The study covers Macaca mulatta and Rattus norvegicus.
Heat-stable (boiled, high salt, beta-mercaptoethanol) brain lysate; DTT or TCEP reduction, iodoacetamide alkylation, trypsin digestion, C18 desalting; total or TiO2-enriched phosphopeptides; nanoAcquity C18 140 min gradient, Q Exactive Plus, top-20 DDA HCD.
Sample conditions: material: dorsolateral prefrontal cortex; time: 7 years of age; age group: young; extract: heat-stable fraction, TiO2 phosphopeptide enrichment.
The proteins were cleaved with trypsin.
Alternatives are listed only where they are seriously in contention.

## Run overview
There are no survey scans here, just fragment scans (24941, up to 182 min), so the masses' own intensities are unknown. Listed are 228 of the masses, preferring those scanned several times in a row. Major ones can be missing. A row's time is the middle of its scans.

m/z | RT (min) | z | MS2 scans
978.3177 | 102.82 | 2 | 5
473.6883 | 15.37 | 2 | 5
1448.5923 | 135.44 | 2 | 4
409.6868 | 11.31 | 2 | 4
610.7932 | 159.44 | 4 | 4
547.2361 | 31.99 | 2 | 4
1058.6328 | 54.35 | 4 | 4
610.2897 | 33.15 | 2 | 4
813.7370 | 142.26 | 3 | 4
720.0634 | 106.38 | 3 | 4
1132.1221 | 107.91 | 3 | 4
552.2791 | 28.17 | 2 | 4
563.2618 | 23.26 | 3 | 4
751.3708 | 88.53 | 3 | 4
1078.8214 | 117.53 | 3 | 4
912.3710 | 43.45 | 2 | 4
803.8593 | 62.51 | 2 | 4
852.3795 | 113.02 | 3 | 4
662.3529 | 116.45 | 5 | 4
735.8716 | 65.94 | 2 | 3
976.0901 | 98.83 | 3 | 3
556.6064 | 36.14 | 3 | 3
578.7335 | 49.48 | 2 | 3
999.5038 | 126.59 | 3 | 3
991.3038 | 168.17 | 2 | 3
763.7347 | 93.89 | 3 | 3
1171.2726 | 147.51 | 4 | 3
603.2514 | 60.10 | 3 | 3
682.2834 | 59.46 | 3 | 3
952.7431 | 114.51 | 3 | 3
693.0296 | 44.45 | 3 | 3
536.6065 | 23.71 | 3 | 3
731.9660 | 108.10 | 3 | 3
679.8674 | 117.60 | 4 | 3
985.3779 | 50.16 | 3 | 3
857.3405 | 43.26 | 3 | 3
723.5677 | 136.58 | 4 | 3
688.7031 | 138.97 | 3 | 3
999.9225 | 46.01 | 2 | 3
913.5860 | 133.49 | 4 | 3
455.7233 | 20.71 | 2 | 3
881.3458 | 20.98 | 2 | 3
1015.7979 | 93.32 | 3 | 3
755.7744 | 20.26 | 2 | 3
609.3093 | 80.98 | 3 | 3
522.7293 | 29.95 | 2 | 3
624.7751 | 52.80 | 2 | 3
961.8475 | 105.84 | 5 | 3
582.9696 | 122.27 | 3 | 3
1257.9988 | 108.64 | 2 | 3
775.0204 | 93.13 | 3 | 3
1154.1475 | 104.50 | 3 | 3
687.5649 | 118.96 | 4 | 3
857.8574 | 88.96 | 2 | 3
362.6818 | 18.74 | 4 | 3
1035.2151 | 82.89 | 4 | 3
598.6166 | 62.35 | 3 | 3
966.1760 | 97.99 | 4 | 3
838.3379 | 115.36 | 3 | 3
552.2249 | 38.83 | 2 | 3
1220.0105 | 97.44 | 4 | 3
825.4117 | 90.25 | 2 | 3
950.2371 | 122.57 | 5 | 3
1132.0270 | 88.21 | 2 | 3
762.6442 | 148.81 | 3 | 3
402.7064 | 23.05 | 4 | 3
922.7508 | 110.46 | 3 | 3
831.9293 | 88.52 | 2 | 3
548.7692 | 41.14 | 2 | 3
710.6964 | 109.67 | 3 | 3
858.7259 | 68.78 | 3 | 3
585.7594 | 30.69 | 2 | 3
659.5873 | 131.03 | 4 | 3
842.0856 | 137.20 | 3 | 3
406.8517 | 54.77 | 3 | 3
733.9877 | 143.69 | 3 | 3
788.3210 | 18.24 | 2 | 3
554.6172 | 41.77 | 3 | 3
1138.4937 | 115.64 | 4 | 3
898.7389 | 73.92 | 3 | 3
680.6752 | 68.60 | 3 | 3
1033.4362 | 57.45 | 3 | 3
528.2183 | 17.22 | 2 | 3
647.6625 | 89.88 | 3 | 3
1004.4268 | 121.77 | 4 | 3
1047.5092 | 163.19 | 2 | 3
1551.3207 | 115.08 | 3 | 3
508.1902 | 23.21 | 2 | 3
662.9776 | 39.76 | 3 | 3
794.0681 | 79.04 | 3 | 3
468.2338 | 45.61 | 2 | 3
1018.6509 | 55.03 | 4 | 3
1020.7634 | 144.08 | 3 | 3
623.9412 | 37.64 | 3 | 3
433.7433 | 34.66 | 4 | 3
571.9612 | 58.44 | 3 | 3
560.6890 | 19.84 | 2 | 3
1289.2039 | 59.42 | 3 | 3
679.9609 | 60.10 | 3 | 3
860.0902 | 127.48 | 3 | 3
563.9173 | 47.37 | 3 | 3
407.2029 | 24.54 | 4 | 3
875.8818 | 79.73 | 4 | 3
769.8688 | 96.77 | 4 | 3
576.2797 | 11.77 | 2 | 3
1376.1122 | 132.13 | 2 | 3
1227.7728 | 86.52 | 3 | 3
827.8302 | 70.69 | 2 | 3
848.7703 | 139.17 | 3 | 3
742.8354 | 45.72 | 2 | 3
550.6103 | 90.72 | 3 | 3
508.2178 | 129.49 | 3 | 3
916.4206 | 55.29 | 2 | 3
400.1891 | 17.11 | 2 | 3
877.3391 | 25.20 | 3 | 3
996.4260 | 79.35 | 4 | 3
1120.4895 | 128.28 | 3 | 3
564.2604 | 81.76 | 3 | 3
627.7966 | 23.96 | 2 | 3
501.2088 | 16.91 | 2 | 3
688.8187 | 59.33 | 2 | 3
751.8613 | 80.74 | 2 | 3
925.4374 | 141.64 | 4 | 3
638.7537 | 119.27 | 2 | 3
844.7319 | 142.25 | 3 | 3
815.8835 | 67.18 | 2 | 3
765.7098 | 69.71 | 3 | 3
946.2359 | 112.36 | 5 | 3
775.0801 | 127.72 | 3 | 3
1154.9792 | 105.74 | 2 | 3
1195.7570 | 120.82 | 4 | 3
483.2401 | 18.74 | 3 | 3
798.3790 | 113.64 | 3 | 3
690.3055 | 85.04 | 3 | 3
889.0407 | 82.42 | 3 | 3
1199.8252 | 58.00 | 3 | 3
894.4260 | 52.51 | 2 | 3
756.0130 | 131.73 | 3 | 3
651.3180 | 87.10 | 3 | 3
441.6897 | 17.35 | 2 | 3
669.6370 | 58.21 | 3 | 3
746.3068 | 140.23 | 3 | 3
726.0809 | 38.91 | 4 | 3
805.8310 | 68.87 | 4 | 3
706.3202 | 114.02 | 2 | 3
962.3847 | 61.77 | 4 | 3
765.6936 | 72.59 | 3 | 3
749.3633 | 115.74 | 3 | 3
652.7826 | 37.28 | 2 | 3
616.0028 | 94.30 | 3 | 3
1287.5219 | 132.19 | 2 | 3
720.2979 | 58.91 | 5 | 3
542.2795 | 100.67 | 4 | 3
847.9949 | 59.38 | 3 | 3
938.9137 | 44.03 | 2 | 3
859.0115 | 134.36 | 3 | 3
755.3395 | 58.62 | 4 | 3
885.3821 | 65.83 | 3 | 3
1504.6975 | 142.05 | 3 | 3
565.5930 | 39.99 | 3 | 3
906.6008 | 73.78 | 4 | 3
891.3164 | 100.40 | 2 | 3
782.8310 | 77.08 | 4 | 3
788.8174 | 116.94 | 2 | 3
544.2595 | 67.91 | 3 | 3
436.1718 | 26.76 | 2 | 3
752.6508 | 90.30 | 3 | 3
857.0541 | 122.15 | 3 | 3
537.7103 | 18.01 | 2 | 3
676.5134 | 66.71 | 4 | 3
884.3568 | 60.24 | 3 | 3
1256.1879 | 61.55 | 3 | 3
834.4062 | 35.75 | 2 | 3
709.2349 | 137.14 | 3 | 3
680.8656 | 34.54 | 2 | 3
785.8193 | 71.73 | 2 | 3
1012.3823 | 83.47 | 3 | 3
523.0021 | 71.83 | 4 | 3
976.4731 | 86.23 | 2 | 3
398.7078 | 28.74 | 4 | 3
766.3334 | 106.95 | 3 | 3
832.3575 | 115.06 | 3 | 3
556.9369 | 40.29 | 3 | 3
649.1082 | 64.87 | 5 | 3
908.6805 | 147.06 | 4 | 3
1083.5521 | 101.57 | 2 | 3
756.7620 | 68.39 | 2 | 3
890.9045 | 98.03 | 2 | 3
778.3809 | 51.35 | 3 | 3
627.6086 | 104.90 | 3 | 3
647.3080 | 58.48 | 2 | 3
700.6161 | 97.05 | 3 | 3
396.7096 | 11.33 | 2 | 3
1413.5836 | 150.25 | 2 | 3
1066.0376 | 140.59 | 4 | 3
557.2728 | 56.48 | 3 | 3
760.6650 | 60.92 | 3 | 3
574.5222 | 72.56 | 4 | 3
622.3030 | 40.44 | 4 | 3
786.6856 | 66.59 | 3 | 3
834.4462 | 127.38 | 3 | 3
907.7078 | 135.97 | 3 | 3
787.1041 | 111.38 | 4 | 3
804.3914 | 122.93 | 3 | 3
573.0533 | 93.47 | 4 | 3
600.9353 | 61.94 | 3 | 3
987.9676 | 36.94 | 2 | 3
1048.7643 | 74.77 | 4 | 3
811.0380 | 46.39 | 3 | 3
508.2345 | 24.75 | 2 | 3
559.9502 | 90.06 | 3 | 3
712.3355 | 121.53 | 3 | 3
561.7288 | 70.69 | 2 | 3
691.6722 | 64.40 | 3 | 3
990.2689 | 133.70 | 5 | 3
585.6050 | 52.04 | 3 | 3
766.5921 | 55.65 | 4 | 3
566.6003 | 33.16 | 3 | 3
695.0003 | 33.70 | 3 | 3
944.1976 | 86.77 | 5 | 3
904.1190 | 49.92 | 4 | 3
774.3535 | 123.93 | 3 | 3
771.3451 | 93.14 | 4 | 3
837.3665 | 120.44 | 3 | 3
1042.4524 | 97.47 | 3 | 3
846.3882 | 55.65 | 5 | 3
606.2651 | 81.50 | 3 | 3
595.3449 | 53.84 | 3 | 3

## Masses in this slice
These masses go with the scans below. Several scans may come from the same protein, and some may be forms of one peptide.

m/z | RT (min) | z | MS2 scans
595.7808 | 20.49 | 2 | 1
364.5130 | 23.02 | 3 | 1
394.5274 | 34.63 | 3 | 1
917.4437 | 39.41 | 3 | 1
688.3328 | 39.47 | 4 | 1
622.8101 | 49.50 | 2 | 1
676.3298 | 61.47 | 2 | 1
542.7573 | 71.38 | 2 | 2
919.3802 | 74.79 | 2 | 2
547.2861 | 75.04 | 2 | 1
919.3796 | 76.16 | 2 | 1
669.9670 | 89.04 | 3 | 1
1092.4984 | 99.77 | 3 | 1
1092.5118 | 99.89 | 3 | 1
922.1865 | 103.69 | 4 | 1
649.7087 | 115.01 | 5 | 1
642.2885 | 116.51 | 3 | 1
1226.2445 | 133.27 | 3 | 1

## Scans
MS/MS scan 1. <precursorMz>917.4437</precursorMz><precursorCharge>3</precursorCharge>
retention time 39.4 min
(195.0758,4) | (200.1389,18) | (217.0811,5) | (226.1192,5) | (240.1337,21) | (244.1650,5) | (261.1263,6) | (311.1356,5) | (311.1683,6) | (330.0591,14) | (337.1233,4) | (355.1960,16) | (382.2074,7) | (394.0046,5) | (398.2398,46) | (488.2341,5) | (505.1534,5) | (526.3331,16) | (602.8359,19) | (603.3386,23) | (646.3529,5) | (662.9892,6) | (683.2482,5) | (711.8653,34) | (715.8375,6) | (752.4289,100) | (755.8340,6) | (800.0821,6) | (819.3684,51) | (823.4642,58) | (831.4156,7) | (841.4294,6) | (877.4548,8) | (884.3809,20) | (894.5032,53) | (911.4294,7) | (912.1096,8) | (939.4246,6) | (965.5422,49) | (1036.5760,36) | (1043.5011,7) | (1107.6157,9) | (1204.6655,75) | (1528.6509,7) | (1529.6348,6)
Interpreted peaks:
ion	m/z
internal-PAA	240.1337
y2	244.1650
internal-PAAA	311.1683
internal-PEK	355.1960
internal-PAAAA	382.2074
y4	398.2398
y5	526.3331
y13^2	602.8359
y13^2 iso1	603.3386
y14^2	646.3529
b6-H2O	683.2482
y7	752.4289
y8	823.4642
b18-H2O^2	884.3809
y9	894.5032
p-H2O^3	911.4294
y10	965.5422
y11	1036.5760
y12	1107.6157
y13	1204.6655
b15-H2O	1528.6509
b15-NH3	1529.6348
Match: EGS(ph)PLHKQSSGPSSSPAAAAAPEKPGPK
Est. probability: 40%
Lower-ranked matches: EGSPLHKQSS(ph)GPSSSPAAAAAPEKPGPK (10%); EGSPLHKQS(ph)SGPSSSPAAAAAPEKPGPK (10%); EGSPLHKQSSGPS(ph)SSPAAAAAPEKPGPK (10%)
Protein: CAP-Gly domain containing linker protein 2 (CLIP2, I2CUS1), if the peptide is right

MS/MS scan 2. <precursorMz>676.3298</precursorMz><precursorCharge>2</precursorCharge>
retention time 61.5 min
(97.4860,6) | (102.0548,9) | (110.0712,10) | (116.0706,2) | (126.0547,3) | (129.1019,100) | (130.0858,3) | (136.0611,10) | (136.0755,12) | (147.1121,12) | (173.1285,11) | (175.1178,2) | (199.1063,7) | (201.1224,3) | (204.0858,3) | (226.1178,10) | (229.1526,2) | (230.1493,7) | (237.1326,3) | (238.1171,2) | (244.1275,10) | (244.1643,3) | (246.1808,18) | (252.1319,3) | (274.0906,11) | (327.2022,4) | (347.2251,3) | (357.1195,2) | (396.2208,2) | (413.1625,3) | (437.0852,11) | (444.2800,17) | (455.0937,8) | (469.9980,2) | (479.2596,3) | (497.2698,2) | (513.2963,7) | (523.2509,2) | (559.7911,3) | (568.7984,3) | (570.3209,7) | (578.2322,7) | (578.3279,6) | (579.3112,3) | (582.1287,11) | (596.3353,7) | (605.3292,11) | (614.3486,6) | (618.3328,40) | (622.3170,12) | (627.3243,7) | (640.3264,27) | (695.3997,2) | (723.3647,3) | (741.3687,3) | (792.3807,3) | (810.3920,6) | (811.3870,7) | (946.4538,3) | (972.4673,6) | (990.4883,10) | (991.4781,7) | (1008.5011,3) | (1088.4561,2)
Interpreted peaks:
ion	m/z
y2-NH3	229.1526
y2	246.1808
internal-PTK	327.2022
y3	347.2251
b4	413.1625
y4	444.2800
y5-H3PO4	513.2963
b5-H2O	523.2509
b11-H3PO4^2	568.7984
y6-H3PO4	614.3486
b6-H2O	622.3170
b6	640.3264
b7-H2O	723.3647
b7	741.3687
b8-H3PO4	810.3920
y7	811.3870
b10-H3PO4	1008.5011
b10-H2O	1088.4561
Match: (pyro)-QSVDKVTS(ph)PTKV
Est. probability: 99%
Lower-ranked matches: none
Protein: Caldesmon 1 (CALD1, F7H4L5)

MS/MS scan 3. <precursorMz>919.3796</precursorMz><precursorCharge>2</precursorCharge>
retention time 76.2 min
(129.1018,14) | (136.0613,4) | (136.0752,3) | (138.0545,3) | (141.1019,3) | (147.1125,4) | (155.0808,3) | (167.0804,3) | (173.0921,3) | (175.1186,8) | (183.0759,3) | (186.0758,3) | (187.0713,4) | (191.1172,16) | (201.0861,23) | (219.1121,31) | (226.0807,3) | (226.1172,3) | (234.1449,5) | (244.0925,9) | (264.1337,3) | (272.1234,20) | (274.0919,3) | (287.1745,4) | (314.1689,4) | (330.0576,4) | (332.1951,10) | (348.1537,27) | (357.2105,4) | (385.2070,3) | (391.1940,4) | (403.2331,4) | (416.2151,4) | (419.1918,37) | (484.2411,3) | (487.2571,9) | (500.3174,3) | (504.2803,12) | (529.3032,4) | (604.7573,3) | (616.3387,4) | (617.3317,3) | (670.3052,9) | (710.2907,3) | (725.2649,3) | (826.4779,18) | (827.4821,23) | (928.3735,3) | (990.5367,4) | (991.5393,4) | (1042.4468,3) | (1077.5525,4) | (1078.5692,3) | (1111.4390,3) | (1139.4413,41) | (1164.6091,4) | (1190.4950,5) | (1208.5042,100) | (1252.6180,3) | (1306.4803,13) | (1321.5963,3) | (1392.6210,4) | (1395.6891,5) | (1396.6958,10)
Interpreted peaks:
ion	m/z
y1-H2O	129.1018
imm. Y	136.0752
y1	147.1125
internal-AE-CO	173.0921
internal-AE-H2O	183.0759
internal-EG	187.0713
a2	191.1172
internal-AE	201.0861
b2	219.1121
internal-NE-H2O	226.0807
y2	234.1449
internal-NE	244.0925
internal-AEA	272.1234
internal-EAL	314.1689
b3	348.1537
internal-AEAL	385.2070
a4	391.1940
b4	419.1918
y4	484.2411
y11-H3PO4^2	604.7573
y6	670.3052
y12^2	710.2907
y8	928.3735
y9	1042.4468
y10-H3PO4	1111.4390
y11-H3PO4	1208.5042
y11	1306.4803
y12-H3PO4	1321.5963
y13-H3PO4	1392.6210
Match: FAEALPS(ph)NEEGESYSK
Est. probability: 99%
Lower-ranked matches: none
Protein: Proenkephalin-A (PENK, A0A5K1TUC2)

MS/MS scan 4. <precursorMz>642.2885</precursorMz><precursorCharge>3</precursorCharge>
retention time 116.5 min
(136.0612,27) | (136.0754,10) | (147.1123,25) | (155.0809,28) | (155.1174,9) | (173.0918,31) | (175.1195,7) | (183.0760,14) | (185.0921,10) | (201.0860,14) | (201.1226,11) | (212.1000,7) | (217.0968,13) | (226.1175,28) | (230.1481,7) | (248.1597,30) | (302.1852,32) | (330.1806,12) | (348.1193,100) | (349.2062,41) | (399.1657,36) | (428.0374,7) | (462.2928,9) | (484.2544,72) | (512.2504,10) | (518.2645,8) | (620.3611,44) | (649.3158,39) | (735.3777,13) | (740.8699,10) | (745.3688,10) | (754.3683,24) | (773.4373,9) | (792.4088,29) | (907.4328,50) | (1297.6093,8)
Interpreted peaks:
ion	m/z
y1	147.1123
a2	173.0918
b2-H2O	183.0760
b2	201.0860
y2-H2O	230.1481
y2	248.1597
y3	349.2062
y4	462.2928
y10^2	518.2645
y6	620.3611
y12^2	649.3158
y7	735.3777
y8	792.4088
y9	907.4328
y12	1297.6093
Match: EAFS(ph)LFDKDGDGTITTK
Est. probability: 99%
Lower-ranked matches: none
Protein: Calmodulin-1 (Calm1, P0DP29, Rattus norvegicus)

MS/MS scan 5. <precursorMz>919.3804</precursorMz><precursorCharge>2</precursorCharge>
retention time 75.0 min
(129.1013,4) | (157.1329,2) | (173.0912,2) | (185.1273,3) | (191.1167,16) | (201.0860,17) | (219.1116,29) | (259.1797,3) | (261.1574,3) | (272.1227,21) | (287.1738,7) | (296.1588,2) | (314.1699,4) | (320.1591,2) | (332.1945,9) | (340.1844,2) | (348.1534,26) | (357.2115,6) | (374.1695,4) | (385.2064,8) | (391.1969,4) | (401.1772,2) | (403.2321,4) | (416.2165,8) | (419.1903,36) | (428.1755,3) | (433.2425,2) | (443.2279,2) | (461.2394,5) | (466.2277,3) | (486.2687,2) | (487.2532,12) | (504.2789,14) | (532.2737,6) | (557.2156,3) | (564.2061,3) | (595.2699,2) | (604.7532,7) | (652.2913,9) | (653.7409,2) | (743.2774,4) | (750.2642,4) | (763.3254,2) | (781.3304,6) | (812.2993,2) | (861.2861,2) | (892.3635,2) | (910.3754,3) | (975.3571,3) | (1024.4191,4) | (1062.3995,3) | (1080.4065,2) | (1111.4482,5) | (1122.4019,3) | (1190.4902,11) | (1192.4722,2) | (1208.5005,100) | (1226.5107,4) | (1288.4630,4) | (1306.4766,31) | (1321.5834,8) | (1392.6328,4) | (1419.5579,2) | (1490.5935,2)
The same precursor as scan 3. A modification may sit on another residue here, which would move the fragments between the two sites. Shared peaks include scan 3's b2, b3, b4 and y11.
Interpreted peaks:
ion	m/z
y1-H2O	129.1013
internal-AL-CO	157.1329
internal-AE-CO	173.0912
internal-AL	185.1273
a2	191.1167
internal-AE	201.0860
b2	219.1116
internal-AEA	272.1227
internal-EAL-H2O	296.1588
internal-EAL	314.1699
a3	320.1591
b3	348.1534
internal-AEAL	385.2064
a4	391.1969
b4-H2O	401.1772
b4	419.1903
internal-PSNE	428.1755
y4-H3PO4	466.2277
a5	504.2789
b5	532.2737
internal-PSNEE	557.2156
y4	564.2061
y5-H3PO4	595.2699
y11-H3PO4^2	604.7532
y6-H3PO4	652.2913
y11^2	653.7409
y6	750.2642
y7-H3PO4	781.3304
p-H2O^2	910.3754
y9-H3PO4	1024.4191
y10-H3PO4	1111.4482
y9	1122.4019
y11-H3PO4	1208.5005
y11-H2O	1288.4630
y11	1306.4766
y12-H3PO4	1321.5834
y12	1419.5579
y13	1490.5935
Match: FAEALPSNEEGESYS(ph)K
Est. probability: 65%
Lower-ranked matches: FAEALPSNEEGES(ph)YSK (35%)
Protein: Proenkephalin-A (PENK, A0A5K1TUC2)

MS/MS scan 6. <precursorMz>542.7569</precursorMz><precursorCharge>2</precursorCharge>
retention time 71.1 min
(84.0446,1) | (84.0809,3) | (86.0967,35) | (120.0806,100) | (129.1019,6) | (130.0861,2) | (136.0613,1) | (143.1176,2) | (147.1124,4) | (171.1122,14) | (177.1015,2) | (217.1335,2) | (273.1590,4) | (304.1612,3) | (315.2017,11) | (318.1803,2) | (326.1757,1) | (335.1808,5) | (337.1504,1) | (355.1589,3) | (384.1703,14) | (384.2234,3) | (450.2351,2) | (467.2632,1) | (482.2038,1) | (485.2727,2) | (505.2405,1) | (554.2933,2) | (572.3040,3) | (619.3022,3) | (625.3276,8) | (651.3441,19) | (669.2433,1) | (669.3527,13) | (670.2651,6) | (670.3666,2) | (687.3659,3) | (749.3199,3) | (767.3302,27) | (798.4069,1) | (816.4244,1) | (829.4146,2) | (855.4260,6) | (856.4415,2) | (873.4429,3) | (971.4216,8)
Interpreted peaks:
ion	m/z
imm. K-NH3	84.0809
imm. L/I	86.0967
imm. F	120.0806
y1-H2O	129.1019
y1-NH3	130.0861
a2	143.1176
y1	147.1124
b2	171.1122
y3	315.2017
b3	318.1803
y7-H3PO4^2	335.1808
y7^2	384.1703
y4-H3PO4	384.2234
y4	482.2038
y5-H3PO4	485.2727
y6-H3PO4	572.3040
y7-H3PO4	669.3527
y7-H2O	749.3199
y7	767.3302
y8-H3PO4	816.4244
y9-H3PO4	873.4429
y9	971.4216
Match: IGFPSTS(ph)PAK
Est. probability: 98%
Lower-ranked matches: none
Protein: CAP-Gly domain containing linker protein 2 (CLIP2, I2CUS1)

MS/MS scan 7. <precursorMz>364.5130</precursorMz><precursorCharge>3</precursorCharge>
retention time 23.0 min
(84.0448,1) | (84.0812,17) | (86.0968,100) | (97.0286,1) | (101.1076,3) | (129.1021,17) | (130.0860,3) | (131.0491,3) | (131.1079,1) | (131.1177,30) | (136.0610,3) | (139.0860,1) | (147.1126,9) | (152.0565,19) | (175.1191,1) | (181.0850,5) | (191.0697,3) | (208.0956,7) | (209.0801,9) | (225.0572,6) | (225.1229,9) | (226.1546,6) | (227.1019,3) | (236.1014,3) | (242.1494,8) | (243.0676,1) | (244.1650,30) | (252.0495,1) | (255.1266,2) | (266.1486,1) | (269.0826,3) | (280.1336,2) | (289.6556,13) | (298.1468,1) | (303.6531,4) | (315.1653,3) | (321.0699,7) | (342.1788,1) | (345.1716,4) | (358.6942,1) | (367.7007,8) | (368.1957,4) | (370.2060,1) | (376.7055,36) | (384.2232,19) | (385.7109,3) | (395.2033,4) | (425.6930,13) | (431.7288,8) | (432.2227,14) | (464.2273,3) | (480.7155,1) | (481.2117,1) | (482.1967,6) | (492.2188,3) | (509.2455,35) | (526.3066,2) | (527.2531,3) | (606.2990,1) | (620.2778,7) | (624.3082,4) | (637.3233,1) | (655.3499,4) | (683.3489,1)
Interpreted peaks: none
Match: no peptide assigned

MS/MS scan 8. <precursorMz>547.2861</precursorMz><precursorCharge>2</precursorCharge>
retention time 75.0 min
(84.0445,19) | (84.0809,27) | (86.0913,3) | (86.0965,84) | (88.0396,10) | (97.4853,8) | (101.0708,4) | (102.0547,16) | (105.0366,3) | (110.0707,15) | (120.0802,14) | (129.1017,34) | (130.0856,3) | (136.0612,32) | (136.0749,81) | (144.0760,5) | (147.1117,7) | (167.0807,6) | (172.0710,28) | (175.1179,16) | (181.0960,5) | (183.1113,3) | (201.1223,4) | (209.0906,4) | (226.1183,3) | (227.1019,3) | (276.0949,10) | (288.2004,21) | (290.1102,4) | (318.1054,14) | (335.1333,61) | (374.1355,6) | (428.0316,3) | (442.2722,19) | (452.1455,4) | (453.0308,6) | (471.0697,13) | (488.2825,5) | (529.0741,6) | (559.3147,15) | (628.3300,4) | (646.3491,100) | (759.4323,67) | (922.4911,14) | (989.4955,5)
Interpreted peaks:
ion	m/z
imm. E-H2O	84.0445
imm. L/I	86.0965
imm. E	102.0547
imm. Y	136.0749
a2	144.0760
b2	172.0710
y1	175.1179
internal-IS-H2O	183.1113
internal-IS	201.1223
y2	288.2004
b3-NH3	318.1054
b3	335.1333
y4	488.2825
y5	559.3147
y6	646.3491
y7	759.4323
y8	922.4911
Match: NGYISAAELR
Est. probability: 99%
Lower-ranked matches: none
Protein: Calmodulin-1 (Calm1, P0DP29, Rattus norvegicus)

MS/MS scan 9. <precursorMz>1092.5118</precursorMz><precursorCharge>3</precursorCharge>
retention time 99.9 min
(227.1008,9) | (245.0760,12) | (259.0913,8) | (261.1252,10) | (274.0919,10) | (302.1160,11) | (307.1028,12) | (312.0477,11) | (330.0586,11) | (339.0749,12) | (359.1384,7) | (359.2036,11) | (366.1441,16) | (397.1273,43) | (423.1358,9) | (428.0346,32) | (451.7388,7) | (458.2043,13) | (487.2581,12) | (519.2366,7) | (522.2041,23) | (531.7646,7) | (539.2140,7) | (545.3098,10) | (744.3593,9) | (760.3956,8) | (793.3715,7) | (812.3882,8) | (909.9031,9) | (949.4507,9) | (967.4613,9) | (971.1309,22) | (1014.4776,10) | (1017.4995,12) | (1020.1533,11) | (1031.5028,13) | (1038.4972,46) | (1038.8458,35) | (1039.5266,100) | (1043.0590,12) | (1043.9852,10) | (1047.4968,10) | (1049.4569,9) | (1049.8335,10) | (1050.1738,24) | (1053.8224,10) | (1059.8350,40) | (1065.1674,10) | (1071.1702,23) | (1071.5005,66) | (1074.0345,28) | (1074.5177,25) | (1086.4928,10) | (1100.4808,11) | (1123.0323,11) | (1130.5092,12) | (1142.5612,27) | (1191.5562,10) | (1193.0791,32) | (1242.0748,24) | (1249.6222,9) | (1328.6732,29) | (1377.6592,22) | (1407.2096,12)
Interpreted peaks:
ion	m/z
b3-CH4SO	302.1160
b4-CH4SO	359.1384
y3	359.2036
b4	423.1358
y9^2	451.7388
b5-CH4SO	458.2043
y10^2	487.2581
b5	522.2041
y16^2	760.3956
b10-CH4SO	967.4613
y22^2	1039.5266
p-H3PO4^3	1059.8350
p-CH4SO^3	1071.1702
p-CH4SO^3 iso1	1071.5005
y23-H3PO4^2	1074.0345
p-H2O^3	1086.4928
b11-H3PO4	1100.4808
y23^2	1123.0323
y24-H3PO4^2	1142.5612
y24^2	1191.5562
y25-H3PO4^2	1193.0791
y25^2	1242.0748
y26-H3PO4^2	1249.6222
y28^2	1377.6592
Match: M(ox)AM(ox)GVSALTHS(ph)PSSSSISSVSSVASSVGGRPSR
Est. probability: 90%
Lower-ranked matches: none
Protein: CAP-Gly domain containing linker protein 2 (CLIP2, I2CUS1)

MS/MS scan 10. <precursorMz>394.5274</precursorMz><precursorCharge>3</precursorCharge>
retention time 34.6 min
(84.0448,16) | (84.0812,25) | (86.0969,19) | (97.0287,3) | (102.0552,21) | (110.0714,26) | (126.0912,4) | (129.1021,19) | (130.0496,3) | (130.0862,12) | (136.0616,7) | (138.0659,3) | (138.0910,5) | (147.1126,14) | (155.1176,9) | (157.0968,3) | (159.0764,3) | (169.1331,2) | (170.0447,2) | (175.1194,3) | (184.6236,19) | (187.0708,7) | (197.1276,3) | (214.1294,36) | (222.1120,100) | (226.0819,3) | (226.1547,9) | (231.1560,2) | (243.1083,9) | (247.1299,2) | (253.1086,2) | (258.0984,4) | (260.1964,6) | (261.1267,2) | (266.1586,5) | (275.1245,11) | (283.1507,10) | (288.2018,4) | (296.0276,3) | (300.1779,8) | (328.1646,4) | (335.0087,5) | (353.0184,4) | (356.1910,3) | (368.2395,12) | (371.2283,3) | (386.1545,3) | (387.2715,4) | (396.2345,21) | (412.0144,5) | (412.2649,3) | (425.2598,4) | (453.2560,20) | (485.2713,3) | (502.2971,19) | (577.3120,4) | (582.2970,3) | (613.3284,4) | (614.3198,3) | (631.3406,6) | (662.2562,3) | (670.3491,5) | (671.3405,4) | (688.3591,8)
Interpreted peaks:
ion	m/z
imm. E-H2O	84.0448
imm. K-NH3	84.0812
imm. L/I	86.0969
imm. E	102.0552
y1-H2O	129.1021
y1-NH3	130.0862
y1	147.1126
b2	214.1294
y2	260.1964
b3-H3PO4	283.1507
internal-NQI	356.1910
y3-NH3	371.2283
b4-H3PO4	396.2345
b5-H3PO4	453.2560
y4-NH3	485.2713
y4	502.2971
b6-H3PO4	582.2970
y5-H2O	613.3284
y5	631.3406
y6-H2O	670.3491
y6-NH3	671.3405
y6	688.3591
Match: RGS(ph)IGENQIK
Est. probability: 99%
Lower-ranked matches: none
Protein: a variant or close relative of Caldesmon 1 (CALD1, F7H4L5)

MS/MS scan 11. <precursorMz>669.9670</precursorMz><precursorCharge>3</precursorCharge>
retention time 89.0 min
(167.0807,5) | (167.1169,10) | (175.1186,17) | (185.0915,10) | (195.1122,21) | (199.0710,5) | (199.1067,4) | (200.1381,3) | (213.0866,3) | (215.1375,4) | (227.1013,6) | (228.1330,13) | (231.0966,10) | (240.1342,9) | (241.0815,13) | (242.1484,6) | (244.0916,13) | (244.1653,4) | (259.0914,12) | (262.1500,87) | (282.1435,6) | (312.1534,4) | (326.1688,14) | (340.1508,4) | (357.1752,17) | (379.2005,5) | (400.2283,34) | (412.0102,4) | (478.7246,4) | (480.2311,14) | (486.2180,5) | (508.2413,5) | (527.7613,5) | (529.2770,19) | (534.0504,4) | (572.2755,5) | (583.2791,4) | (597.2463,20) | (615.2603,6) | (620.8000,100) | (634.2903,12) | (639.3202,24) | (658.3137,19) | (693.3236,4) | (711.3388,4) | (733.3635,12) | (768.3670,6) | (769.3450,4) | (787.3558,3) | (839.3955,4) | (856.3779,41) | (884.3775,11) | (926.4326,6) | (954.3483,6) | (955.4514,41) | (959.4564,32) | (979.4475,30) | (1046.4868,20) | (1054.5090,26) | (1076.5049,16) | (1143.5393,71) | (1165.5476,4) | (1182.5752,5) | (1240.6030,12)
Interpreted peaks:
ion	m/z
y1	175.1186
a2	231.0966
b2-H2O	241.0815
b2	259.0914
internal-EIN	357.1752
y3	400.2283
b4	486.2180
y9-H3PO4^2	527.7613
y4	529.2770
b5-H2O	597.2463
b5	615.2603
y5	658.3137
y6-H2O	769.3450
y6	787.3558
y7-H3PO4	856.3779
y7	954.3483
y8-H3PO4	955.4514
y9-H3PO4	1054.5090
y10-H3PO4	1182.5752
Match: EEINEIQVVS(ph)EEEPQR
Est. probability: 99%
Lower-ranked matches: none
Protein: Golgi membrane protein 1 (EGK_07439, G7NEJ2)

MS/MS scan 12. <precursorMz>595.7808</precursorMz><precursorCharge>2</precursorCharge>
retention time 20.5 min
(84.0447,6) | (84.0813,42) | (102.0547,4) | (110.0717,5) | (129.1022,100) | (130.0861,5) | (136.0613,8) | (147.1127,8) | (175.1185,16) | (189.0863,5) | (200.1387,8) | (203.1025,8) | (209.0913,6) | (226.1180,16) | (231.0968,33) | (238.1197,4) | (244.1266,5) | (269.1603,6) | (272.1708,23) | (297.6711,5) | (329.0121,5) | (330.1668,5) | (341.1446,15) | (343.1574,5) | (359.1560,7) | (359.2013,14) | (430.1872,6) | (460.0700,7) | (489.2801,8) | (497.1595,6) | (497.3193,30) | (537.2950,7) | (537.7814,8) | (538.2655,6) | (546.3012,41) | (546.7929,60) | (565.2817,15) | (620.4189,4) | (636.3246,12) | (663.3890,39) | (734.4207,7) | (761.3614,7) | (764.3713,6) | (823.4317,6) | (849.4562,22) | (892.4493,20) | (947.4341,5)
Interpreted peaks:
ion	m/z
imm. K-NH3	84.0813
y1	175.1185
b2-H2O	226.1180
b2	244.1266
y2	272.1708
b3-H2O	341.1446
b3	359.1560
b4	430.1872
y9-H3PO4^2	489.2801
y4	497.3193
y9^2	538.2655
p-H3PO4^2	546.7929
y6-H3PO4	663.3890
y7-H3PO4	734.4207
y6	761.3614
y8-H3PO4	849.4562
y8	947.4341
Match: DKDAPS(ph)PKPR
Est. probability: 99%
Lower-ranked matches: none
Protein: Palmdelphin (PALMD, I0FSV7)

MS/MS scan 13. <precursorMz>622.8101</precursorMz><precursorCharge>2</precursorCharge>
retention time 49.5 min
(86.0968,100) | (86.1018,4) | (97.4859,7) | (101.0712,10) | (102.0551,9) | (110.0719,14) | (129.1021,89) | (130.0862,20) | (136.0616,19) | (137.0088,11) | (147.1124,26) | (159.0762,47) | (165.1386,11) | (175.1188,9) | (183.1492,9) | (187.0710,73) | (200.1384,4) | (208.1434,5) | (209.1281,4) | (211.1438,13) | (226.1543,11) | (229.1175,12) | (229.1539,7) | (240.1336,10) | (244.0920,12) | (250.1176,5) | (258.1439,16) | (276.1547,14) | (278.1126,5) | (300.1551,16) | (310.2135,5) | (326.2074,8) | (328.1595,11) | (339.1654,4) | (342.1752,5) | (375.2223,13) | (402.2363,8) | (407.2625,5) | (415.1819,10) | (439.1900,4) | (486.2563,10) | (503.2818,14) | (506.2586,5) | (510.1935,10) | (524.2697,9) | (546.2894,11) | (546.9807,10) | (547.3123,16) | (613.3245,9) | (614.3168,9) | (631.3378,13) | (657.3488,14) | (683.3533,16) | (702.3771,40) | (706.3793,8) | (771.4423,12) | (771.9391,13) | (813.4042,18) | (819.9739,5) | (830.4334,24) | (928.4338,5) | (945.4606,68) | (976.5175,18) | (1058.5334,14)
Interpreted peaks:
ion	m/z
imm. L/I	86.0968
imm. Q	101.0712
imm. E	102.0551
y1-H2O	129.1021
y1-NH3	130.0862
y1	147.1124
a2	159.0762
b2	187.0710
internal-LD	229.1175
internal-DQ	244.0920
y2-H2O	258.1439
y2	276.1547
b3	300.1551
internal-QAQ	328.1595
y3	375.2223
b4	415.1819
y4-NH3	486.2563
y4	503.2818
y5-H2O	613.3245
y5-NH3	614.3168
y5	631.3378
y6	702.3771
y7-NH3	813.4042
y7	830.4334
y8-NH3	928.4338
y8	945.4606
Match: DALDQAQQVEK
Est. probability: 99%
Lower-ranked matches: none
Protein: CAP-Gly domain containing linker protein 2 (CLIP2, I2CUS1)

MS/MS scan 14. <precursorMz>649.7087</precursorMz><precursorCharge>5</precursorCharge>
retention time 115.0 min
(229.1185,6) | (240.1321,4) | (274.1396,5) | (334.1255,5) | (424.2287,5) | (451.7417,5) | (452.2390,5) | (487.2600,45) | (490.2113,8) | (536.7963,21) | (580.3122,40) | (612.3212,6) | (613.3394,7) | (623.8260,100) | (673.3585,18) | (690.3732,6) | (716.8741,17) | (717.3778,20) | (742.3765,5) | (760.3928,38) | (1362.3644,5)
Interpreted peaks:
ion	m/z
internal-SSV	274.1396
b3	334.1255
y9^2	451.7417
y9^2 iso1	452.2390
y10^2	487.2600
b5	490.2113
y11^2	536.7963
y12^2	580.3122
y6-NH3	612.3212
y13^2	623.8260
y14^2	673.3585
y15^2	716.8741
y15^2 iso1	717.3778
y16^2	760.3928
Match: MAMGVSALTHS(ph)PSSSSISSVSSVASSVGGRPSR via the M+1 peak
Est. probability: 40%
Lower-ranked matches: MAMGVSALTHSPSSS(ph)SISSVSSVASSVGGRPSR via the M+1 peak (10%); MAMGVSALTHSPS(ph)SSSISSVSSVASSVGGRPSR via the M+1 peak (10%); MAMGVSALTHSPSS(ph)SSISSVSSVASSVGGRPSR via the M+1 peak (10%)
Protein: CAP-Gly domain containing linker protein 2 (CLIP2, I2CUS1), if the peptide is right

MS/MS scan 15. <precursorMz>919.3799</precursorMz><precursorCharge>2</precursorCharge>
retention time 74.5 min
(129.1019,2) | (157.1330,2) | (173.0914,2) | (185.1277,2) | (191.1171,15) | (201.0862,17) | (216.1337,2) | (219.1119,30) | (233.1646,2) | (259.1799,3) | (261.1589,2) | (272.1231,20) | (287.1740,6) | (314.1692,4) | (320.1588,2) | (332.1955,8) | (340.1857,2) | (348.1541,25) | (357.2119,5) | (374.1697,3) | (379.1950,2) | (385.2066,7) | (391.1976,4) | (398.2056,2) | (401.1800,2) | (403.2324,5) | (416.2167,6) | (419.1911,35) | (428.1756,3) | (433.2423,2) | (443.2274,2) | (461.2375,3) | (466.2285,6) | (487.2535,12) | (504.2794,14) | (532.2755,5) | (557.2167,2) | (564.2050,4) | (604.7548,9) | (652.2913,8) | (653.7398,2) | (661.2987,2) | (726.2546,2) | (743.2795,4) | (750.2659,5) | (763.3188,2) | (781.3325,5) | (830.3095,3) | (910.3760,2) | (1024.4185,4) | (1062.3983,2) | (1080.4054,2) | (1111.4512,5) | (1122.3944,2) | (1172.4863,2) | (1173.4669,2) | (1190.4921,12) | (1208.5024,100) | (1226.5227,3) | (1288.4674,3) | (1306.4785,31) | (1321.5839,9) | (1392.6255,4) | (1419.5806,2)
Same precursor as scan 3, but 2 min earlier. A modification may sit on another residue here, which would move the fragments between the two sites. The peaks in common include scan 3's b2, b3, b4 and y11.
Interpreted peaks:
ion	m/z
y1-H2O	129.1019
internal-AL-CO	157.1330
internal-AE-CO	173.0914
internal-AL	185.1277
a2	191.1171
internal-AE	201.0862
y2-H3PO4	216.1337
b2	219.1119
internal-AEA	272.1231
internal-EAL	314.1692
a3	320.1588
b3	348.1541
y3-H3PO4	379.1950
internal-AEAL	385.2066
a4	391.1976
b4-H2O	401.1800
b4	419.1911
internal-PSNE	428.1756
y4-H3PO4	466.2285
a5	504.2794
b5	532.2755
internal-PSNEE	557.2167
y4	564.2050
y11-H3PO4^2	604.7548
y6-H3PO4	652.2913
y11^2	653.7398
y12-H3PO4^2	661.2987
y6	750.2659
y7-H3PO4	781.3325
p-H2O^2	910.3760
y9-H3PO4	1024.4185
y10-H3PO4	1111.4512
y9	1122.3944
y11-H3PO4	1208.5024
y11-H2O	1288.4674
y11	1306.4785
y12-H3PO4	1321.5839
y13-H3PO4	1392.6255
Match: FAEALPSNEEGESYS(ph)K
Est. probability: 85%
Lower-ranked matches: FAEALPSNEEGES(ph)YSK (15%)
Protein: Proenkephalin-A (PENK, A0A5K1TUC2)

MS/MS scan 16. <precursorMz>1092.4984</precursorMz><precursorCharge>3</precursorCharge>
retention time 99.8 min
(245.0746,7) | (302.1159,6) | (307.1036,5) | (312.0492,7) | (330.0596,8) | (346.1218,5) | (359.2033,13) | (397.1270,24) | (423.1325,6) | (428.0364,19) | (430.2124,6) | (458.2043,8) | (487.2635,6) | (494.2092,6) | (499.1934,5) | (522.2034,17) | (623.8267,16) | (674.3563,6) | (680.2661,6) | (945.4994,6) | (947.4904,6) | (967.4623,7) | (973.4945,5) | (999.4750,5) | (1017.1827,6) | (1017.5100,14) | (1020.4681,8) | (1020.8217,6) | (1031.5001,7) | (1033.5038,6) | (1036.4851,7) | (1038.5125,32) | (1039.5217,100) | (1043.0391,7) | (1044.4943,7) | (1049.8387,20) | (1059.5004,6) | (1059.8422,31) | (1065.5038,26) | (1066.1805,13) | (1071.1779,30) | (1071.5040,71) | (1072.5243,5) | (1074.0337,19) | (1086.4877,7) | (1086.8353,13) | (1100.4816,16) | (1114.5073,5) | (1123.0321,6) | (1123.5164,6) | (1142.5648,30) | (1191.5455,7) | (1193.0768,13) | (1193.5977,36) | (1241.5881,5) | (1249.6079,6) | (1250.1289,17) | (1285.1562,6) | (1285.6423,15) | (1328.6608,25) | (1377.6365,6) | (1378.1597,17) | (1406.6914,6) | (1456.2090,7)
The same precursor as scan 9 and at about the same time. The peaks in common include scan 9's b4, b5, y3, y10^2, y22^2, y23^2, y24^2 and y28^2.
Interpreted peaks:
ion	m/z
b3-CH4SO	302.1159
y3	359.2033
b4	423.1325
b5-CH4SO	458.2043
y10^2	487.2635
a5	494.2092
b5	522.2034
y13^2	623.8267
b7	680.2661
y20^2	947.4904
b10-CH4SO	967.4623
y22^2	1039.5217
p-H3PO4^3	1059.8422
y23-H3PO4^2	1074.0337
p-H2O^3	1086.4877
p-NH3^3	1086.8353
b11-H3PO4	1100.4816
y23-NH3^2	1114.5073
y23^2	1123.0321
y24-H3PO4^2	1142.5648
y24^2	1191.5455
y25-H3PO4^2	1193.0768
y27-H3PO4^2	1285.1562
y28-H3PO4^2	1328.6608
y28^2	1377.6365
y30-H3PO4^2	1406.6914
Match: M(ox)AM(ox)GVSALTHS(ph)PSSSSISSVSSVASSVGGRPSR
Est. probability: 90%
Lower-ranked matches: none
Protein: CAP-Gly domain containing linker protein 2 (CLIP2, I2CUS1)

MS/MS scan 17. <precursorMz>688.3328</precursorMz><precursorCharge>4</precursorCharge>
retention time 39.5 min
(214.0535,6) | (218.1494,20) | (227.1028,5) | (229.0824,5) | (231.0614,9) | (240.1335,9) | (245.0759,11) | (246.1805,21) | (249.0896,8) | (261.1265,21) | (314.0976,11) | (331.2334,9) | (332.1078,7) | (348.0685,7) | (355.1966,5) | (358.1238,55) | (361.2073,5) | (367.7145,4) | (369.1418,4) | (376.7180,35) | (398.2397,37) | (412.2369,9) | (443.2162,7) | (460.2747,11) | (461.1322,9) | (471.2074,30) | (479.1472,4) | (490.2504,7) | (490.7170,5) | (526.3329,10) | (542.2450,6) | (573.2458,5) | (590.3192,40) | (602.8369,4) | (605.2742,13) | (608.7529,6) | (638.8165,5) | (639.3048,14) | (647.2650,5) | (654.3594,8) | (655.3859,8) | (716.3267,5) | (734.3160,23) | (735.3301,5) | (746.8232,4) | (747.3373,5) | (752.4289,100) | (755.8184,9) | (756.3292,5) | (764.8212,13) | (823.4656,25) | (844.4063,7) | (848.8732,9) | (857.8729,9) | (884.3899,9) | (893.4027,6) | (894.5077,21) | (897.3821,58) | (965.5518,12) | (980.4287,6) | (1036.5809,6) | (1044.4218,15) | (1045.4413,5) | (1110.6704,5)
Interpreted peaks:
ion	m/z
internal-PAA	240.1335
internal-PEK	355.1966
y7-H2O^2	367.7145
y7^2	376.7180
y4	398.2397
y8^2	412.2369
y5	526.3329
y13^2	602.8369
y7	752.4289
b15-H2O^2	764.8212
y8	823.4656
b18-H3PO4^2	844.4063
b17-H2O^2	848.8732
b17^2	857.8729
b18-H2O^2	884.3899
b18^2	893.4027
y9	894.5077
y10	965.5518
y11	1036.5809
Match: EGS(ph)PLHKQSSGPSSSPAAAAAPEKPGPK
Est. probability: 35%
Lower-ranked matches: EGSPLHKQSSGPSSS(ph)PAAAAAPEKPGPK (25%); EGSPLHKQSS(ph)GPSSSPAAAAAPEKPGPK (10%); EGSPLHKQS(ph)SGPSSSPAAAAAPEKPGPK (10%)
Protein: CAP-Gly domain containing linker protein 2 (CLIP2, I2CUS1), if the peptide is right

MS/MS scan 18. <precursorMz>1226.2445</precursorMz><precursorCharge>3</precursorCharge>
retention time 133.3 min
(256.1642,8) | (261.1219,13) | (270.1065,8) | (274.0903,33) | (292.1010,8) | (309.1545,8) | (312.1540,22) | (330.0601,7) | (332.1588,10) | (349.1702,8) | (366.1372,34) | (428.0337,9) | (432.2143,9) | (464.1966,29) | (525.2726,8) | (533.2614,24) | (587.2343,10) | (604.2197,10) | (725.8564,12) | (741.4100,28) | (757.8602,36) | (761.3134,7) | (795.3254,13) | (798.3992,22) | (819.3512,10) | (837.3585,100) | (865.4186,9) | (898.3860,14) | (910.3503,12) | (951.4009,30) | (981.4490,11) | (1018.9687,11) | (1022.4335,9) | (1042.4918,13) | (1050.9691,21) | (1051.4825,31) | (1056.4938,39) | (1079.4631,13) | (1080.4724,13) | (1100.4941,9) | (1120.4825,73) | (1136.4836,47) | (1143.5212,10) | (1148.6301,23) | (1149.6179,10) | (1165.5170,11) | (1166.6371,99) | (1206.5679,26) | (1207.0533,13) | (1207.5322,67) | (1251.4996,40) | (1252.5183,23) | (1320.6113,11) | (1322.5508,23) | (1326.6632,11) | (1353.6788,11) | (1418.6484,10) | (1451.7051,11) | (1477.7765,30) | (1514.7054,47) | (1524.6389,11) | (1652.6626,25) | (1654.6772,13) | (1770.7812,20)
Interpreted peaks:
ion	m/z
b3	256.1642
internal-VPD	312.1540
internal-PSF	332.1588
y3	432.2143
b10-H2O^2	525.2726
y4	533.2614
y13-CH4SO^2	725.8564
b7	741.4100
y13^2	757.8602
y6	795.3254
y7	910.3503
y19-H3PO4^2	1050.9691
y9-CH4SO	1056.4938
y20-H3PO4^2	1100.4941
y9	1120.4825
y10-CH4SO	1143.5212
b11-H2O	1148.6301
b11-NH3	1149.6179
b11	1166.6371
y22-H3PO4^2	1206.5679
y10	1207.5322
y11	1320.6113
b14	1477.7765
y13	1514.7054
Match: LAALKDEPQTVPDVPSFGES(ph)PPLSPIDM(ox)DTQER via the M+1 peak
Est. probability: 55%
Lower-ranked matches: LAALKDEPQTVPDVPS(ph)FGESPPLSPIDM(ox)DTQER via the M+1 peak (35%)
Protein: Transcription factor JunD (JUND, A0A1D5R6J9)

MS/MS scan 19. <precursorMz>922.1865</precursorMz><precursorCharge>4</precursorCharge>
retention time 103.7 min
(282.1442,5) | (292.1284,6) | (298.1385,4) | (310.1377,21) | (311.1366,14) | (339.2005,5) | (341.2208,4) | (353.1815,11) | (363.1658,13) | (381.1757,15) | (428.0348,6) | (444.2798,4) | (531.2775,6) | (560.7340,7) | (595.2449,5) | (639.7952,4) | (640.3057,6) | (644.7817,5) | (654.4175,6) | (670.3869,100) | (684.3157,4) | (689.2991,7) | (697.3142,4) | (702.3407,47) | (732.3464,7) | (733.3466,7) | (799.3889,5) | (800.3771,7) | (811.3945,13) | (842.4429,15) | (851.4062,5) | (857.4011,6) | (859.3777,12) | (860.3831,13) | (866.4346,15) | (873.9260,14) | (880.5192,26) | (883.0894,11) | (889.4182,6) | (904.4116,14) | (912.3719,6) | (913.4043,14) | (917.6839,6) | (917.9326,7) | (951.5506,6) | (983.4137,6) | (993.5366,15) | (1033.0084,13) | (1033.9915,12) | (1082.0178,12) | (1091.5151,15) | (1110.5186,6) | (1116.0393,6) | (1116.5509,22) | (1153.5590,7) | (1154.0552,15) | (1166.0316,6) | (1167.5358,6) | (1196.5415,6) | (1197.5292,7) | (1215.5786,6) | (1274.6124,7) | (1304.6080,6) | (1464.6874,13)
Interpreted peaks:
ion	m/z
b3-NH3	310.1377
b4-NH3	381.1757
b12-H2O^2	560.7340
y6	670.3869
y7	851.4062
y16^2	866.4346
y8-H2O	904.4116
b10-H2O	912.3719
b19^2	913.4043
p-NH3^4	917.6839
p-NH3^4 iso1	917.9326
b11-H2O	983.4137
b22-H2O^2	1082.0178
y21^2	1116.5509
y11	1167.5358
y12	1304.6080
Match: QPTAEGSGSDAHSVESLTAQNLSLHSGTAT(ph)PPLTSR via the M+1 peak
Est. probability: 55%
Lower-ranked matches: none
Protein: CAP-Gly domain containing linker protein 2 (CLIP2, I2CUS1), if the peptide is right

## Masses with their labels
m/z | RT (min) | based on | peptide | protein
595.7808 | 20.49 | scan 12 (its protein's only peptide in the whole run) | DKDAPS(ph)PKPR | PALMD (rests on one peptide)
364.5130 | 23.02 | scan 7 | no label | -
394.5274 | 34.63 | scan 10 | RGS(ph)IGENQIK | a variant or close relative of CALD1
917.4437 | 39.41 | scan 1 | EGS(ph)PLHKQSSGPSSSPAAAAAPEKPGPK (only a guess) | CLIP2, if the peptide is right
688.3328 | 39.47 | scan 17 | EGS(ph)PLHKQSSGPSSSPAAAAAPEKPGPK (only a guess) | CLIP2, if the peptide is right
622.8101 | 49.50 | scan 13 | DALDQAQQVEK | CLIP2
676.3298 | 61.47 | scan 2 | (pyro)-QSVDKVTS(ph)PTKV | CALD1
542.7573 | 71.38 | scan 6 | IGFPSTS(ph)PAK | CLIP2
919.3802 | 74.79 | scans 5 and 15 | FAEALPSNEEGESYS(ph)K (site uncertain) | PENK
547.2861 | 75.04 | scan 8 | NGYISAAELR | Calm1
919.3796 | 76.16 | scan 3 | FAEALPS(ph)NEEGESYSK | PENK
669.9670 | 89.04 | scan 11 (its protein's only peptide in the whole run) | EEINEIQVVS(ph)EEEPQR | Golgi membrane protein 1 (G7NEJ2) (rests on one peptide)
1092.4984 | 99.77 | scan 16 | M(ox)AM(ox)GVSALTHS(ph)PSSSSISSVSSVASSVGGRPSR | CLIP2
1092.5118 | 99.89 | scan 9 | M(ox)AM(ox)GVSALTHS(ph)PSSSSISSVSSVASSVGGRPSR | CLIP2
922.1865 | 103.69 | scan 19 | QPTAEGSGSDAHSVESLTAQNLSLHSGTAT(ph)PPLTSR via the M+1 peak (uncertain) | CLIP2, if the peptide is right
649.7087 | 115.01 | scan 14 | MAMGVSALTHS(ph)PSSSSISSVSSVASSVGGRPSR via the M+1 peak (only a guess) | CLIP2, if the peptide is right
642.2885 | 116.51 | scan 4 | EAFS(ph)LFDKDGDGTITTK | Calm1
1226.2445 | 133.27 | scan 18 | LAALKDEPQTVPDVPSFGES(ph)PPLSPIDM(ox)DTQER via the M+1 peak (site uncertain) | JUND

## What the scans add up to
- Scans 2 and 10: 2 peptides of Caldesmon 1 (CALD1, F7H4L5) or of its close relatives.
- Scans 4 and 8: 2 peptides of Calmodulin-1 (Calm1, P0DP29, Rattus norvegicus). These scans cover residues 15-31 and 98-107 of its 149 residues.
- Scans 6, 9, 13 and 16: 3 peptides of CAP-Gly domain containing linker protein 2 (CLIP2, I2CUS1). These scans cover residues 288-297, 304-336 and 999-1009 of its 1046 residues. Scans 1, 14, 17 and 19 may belong here too.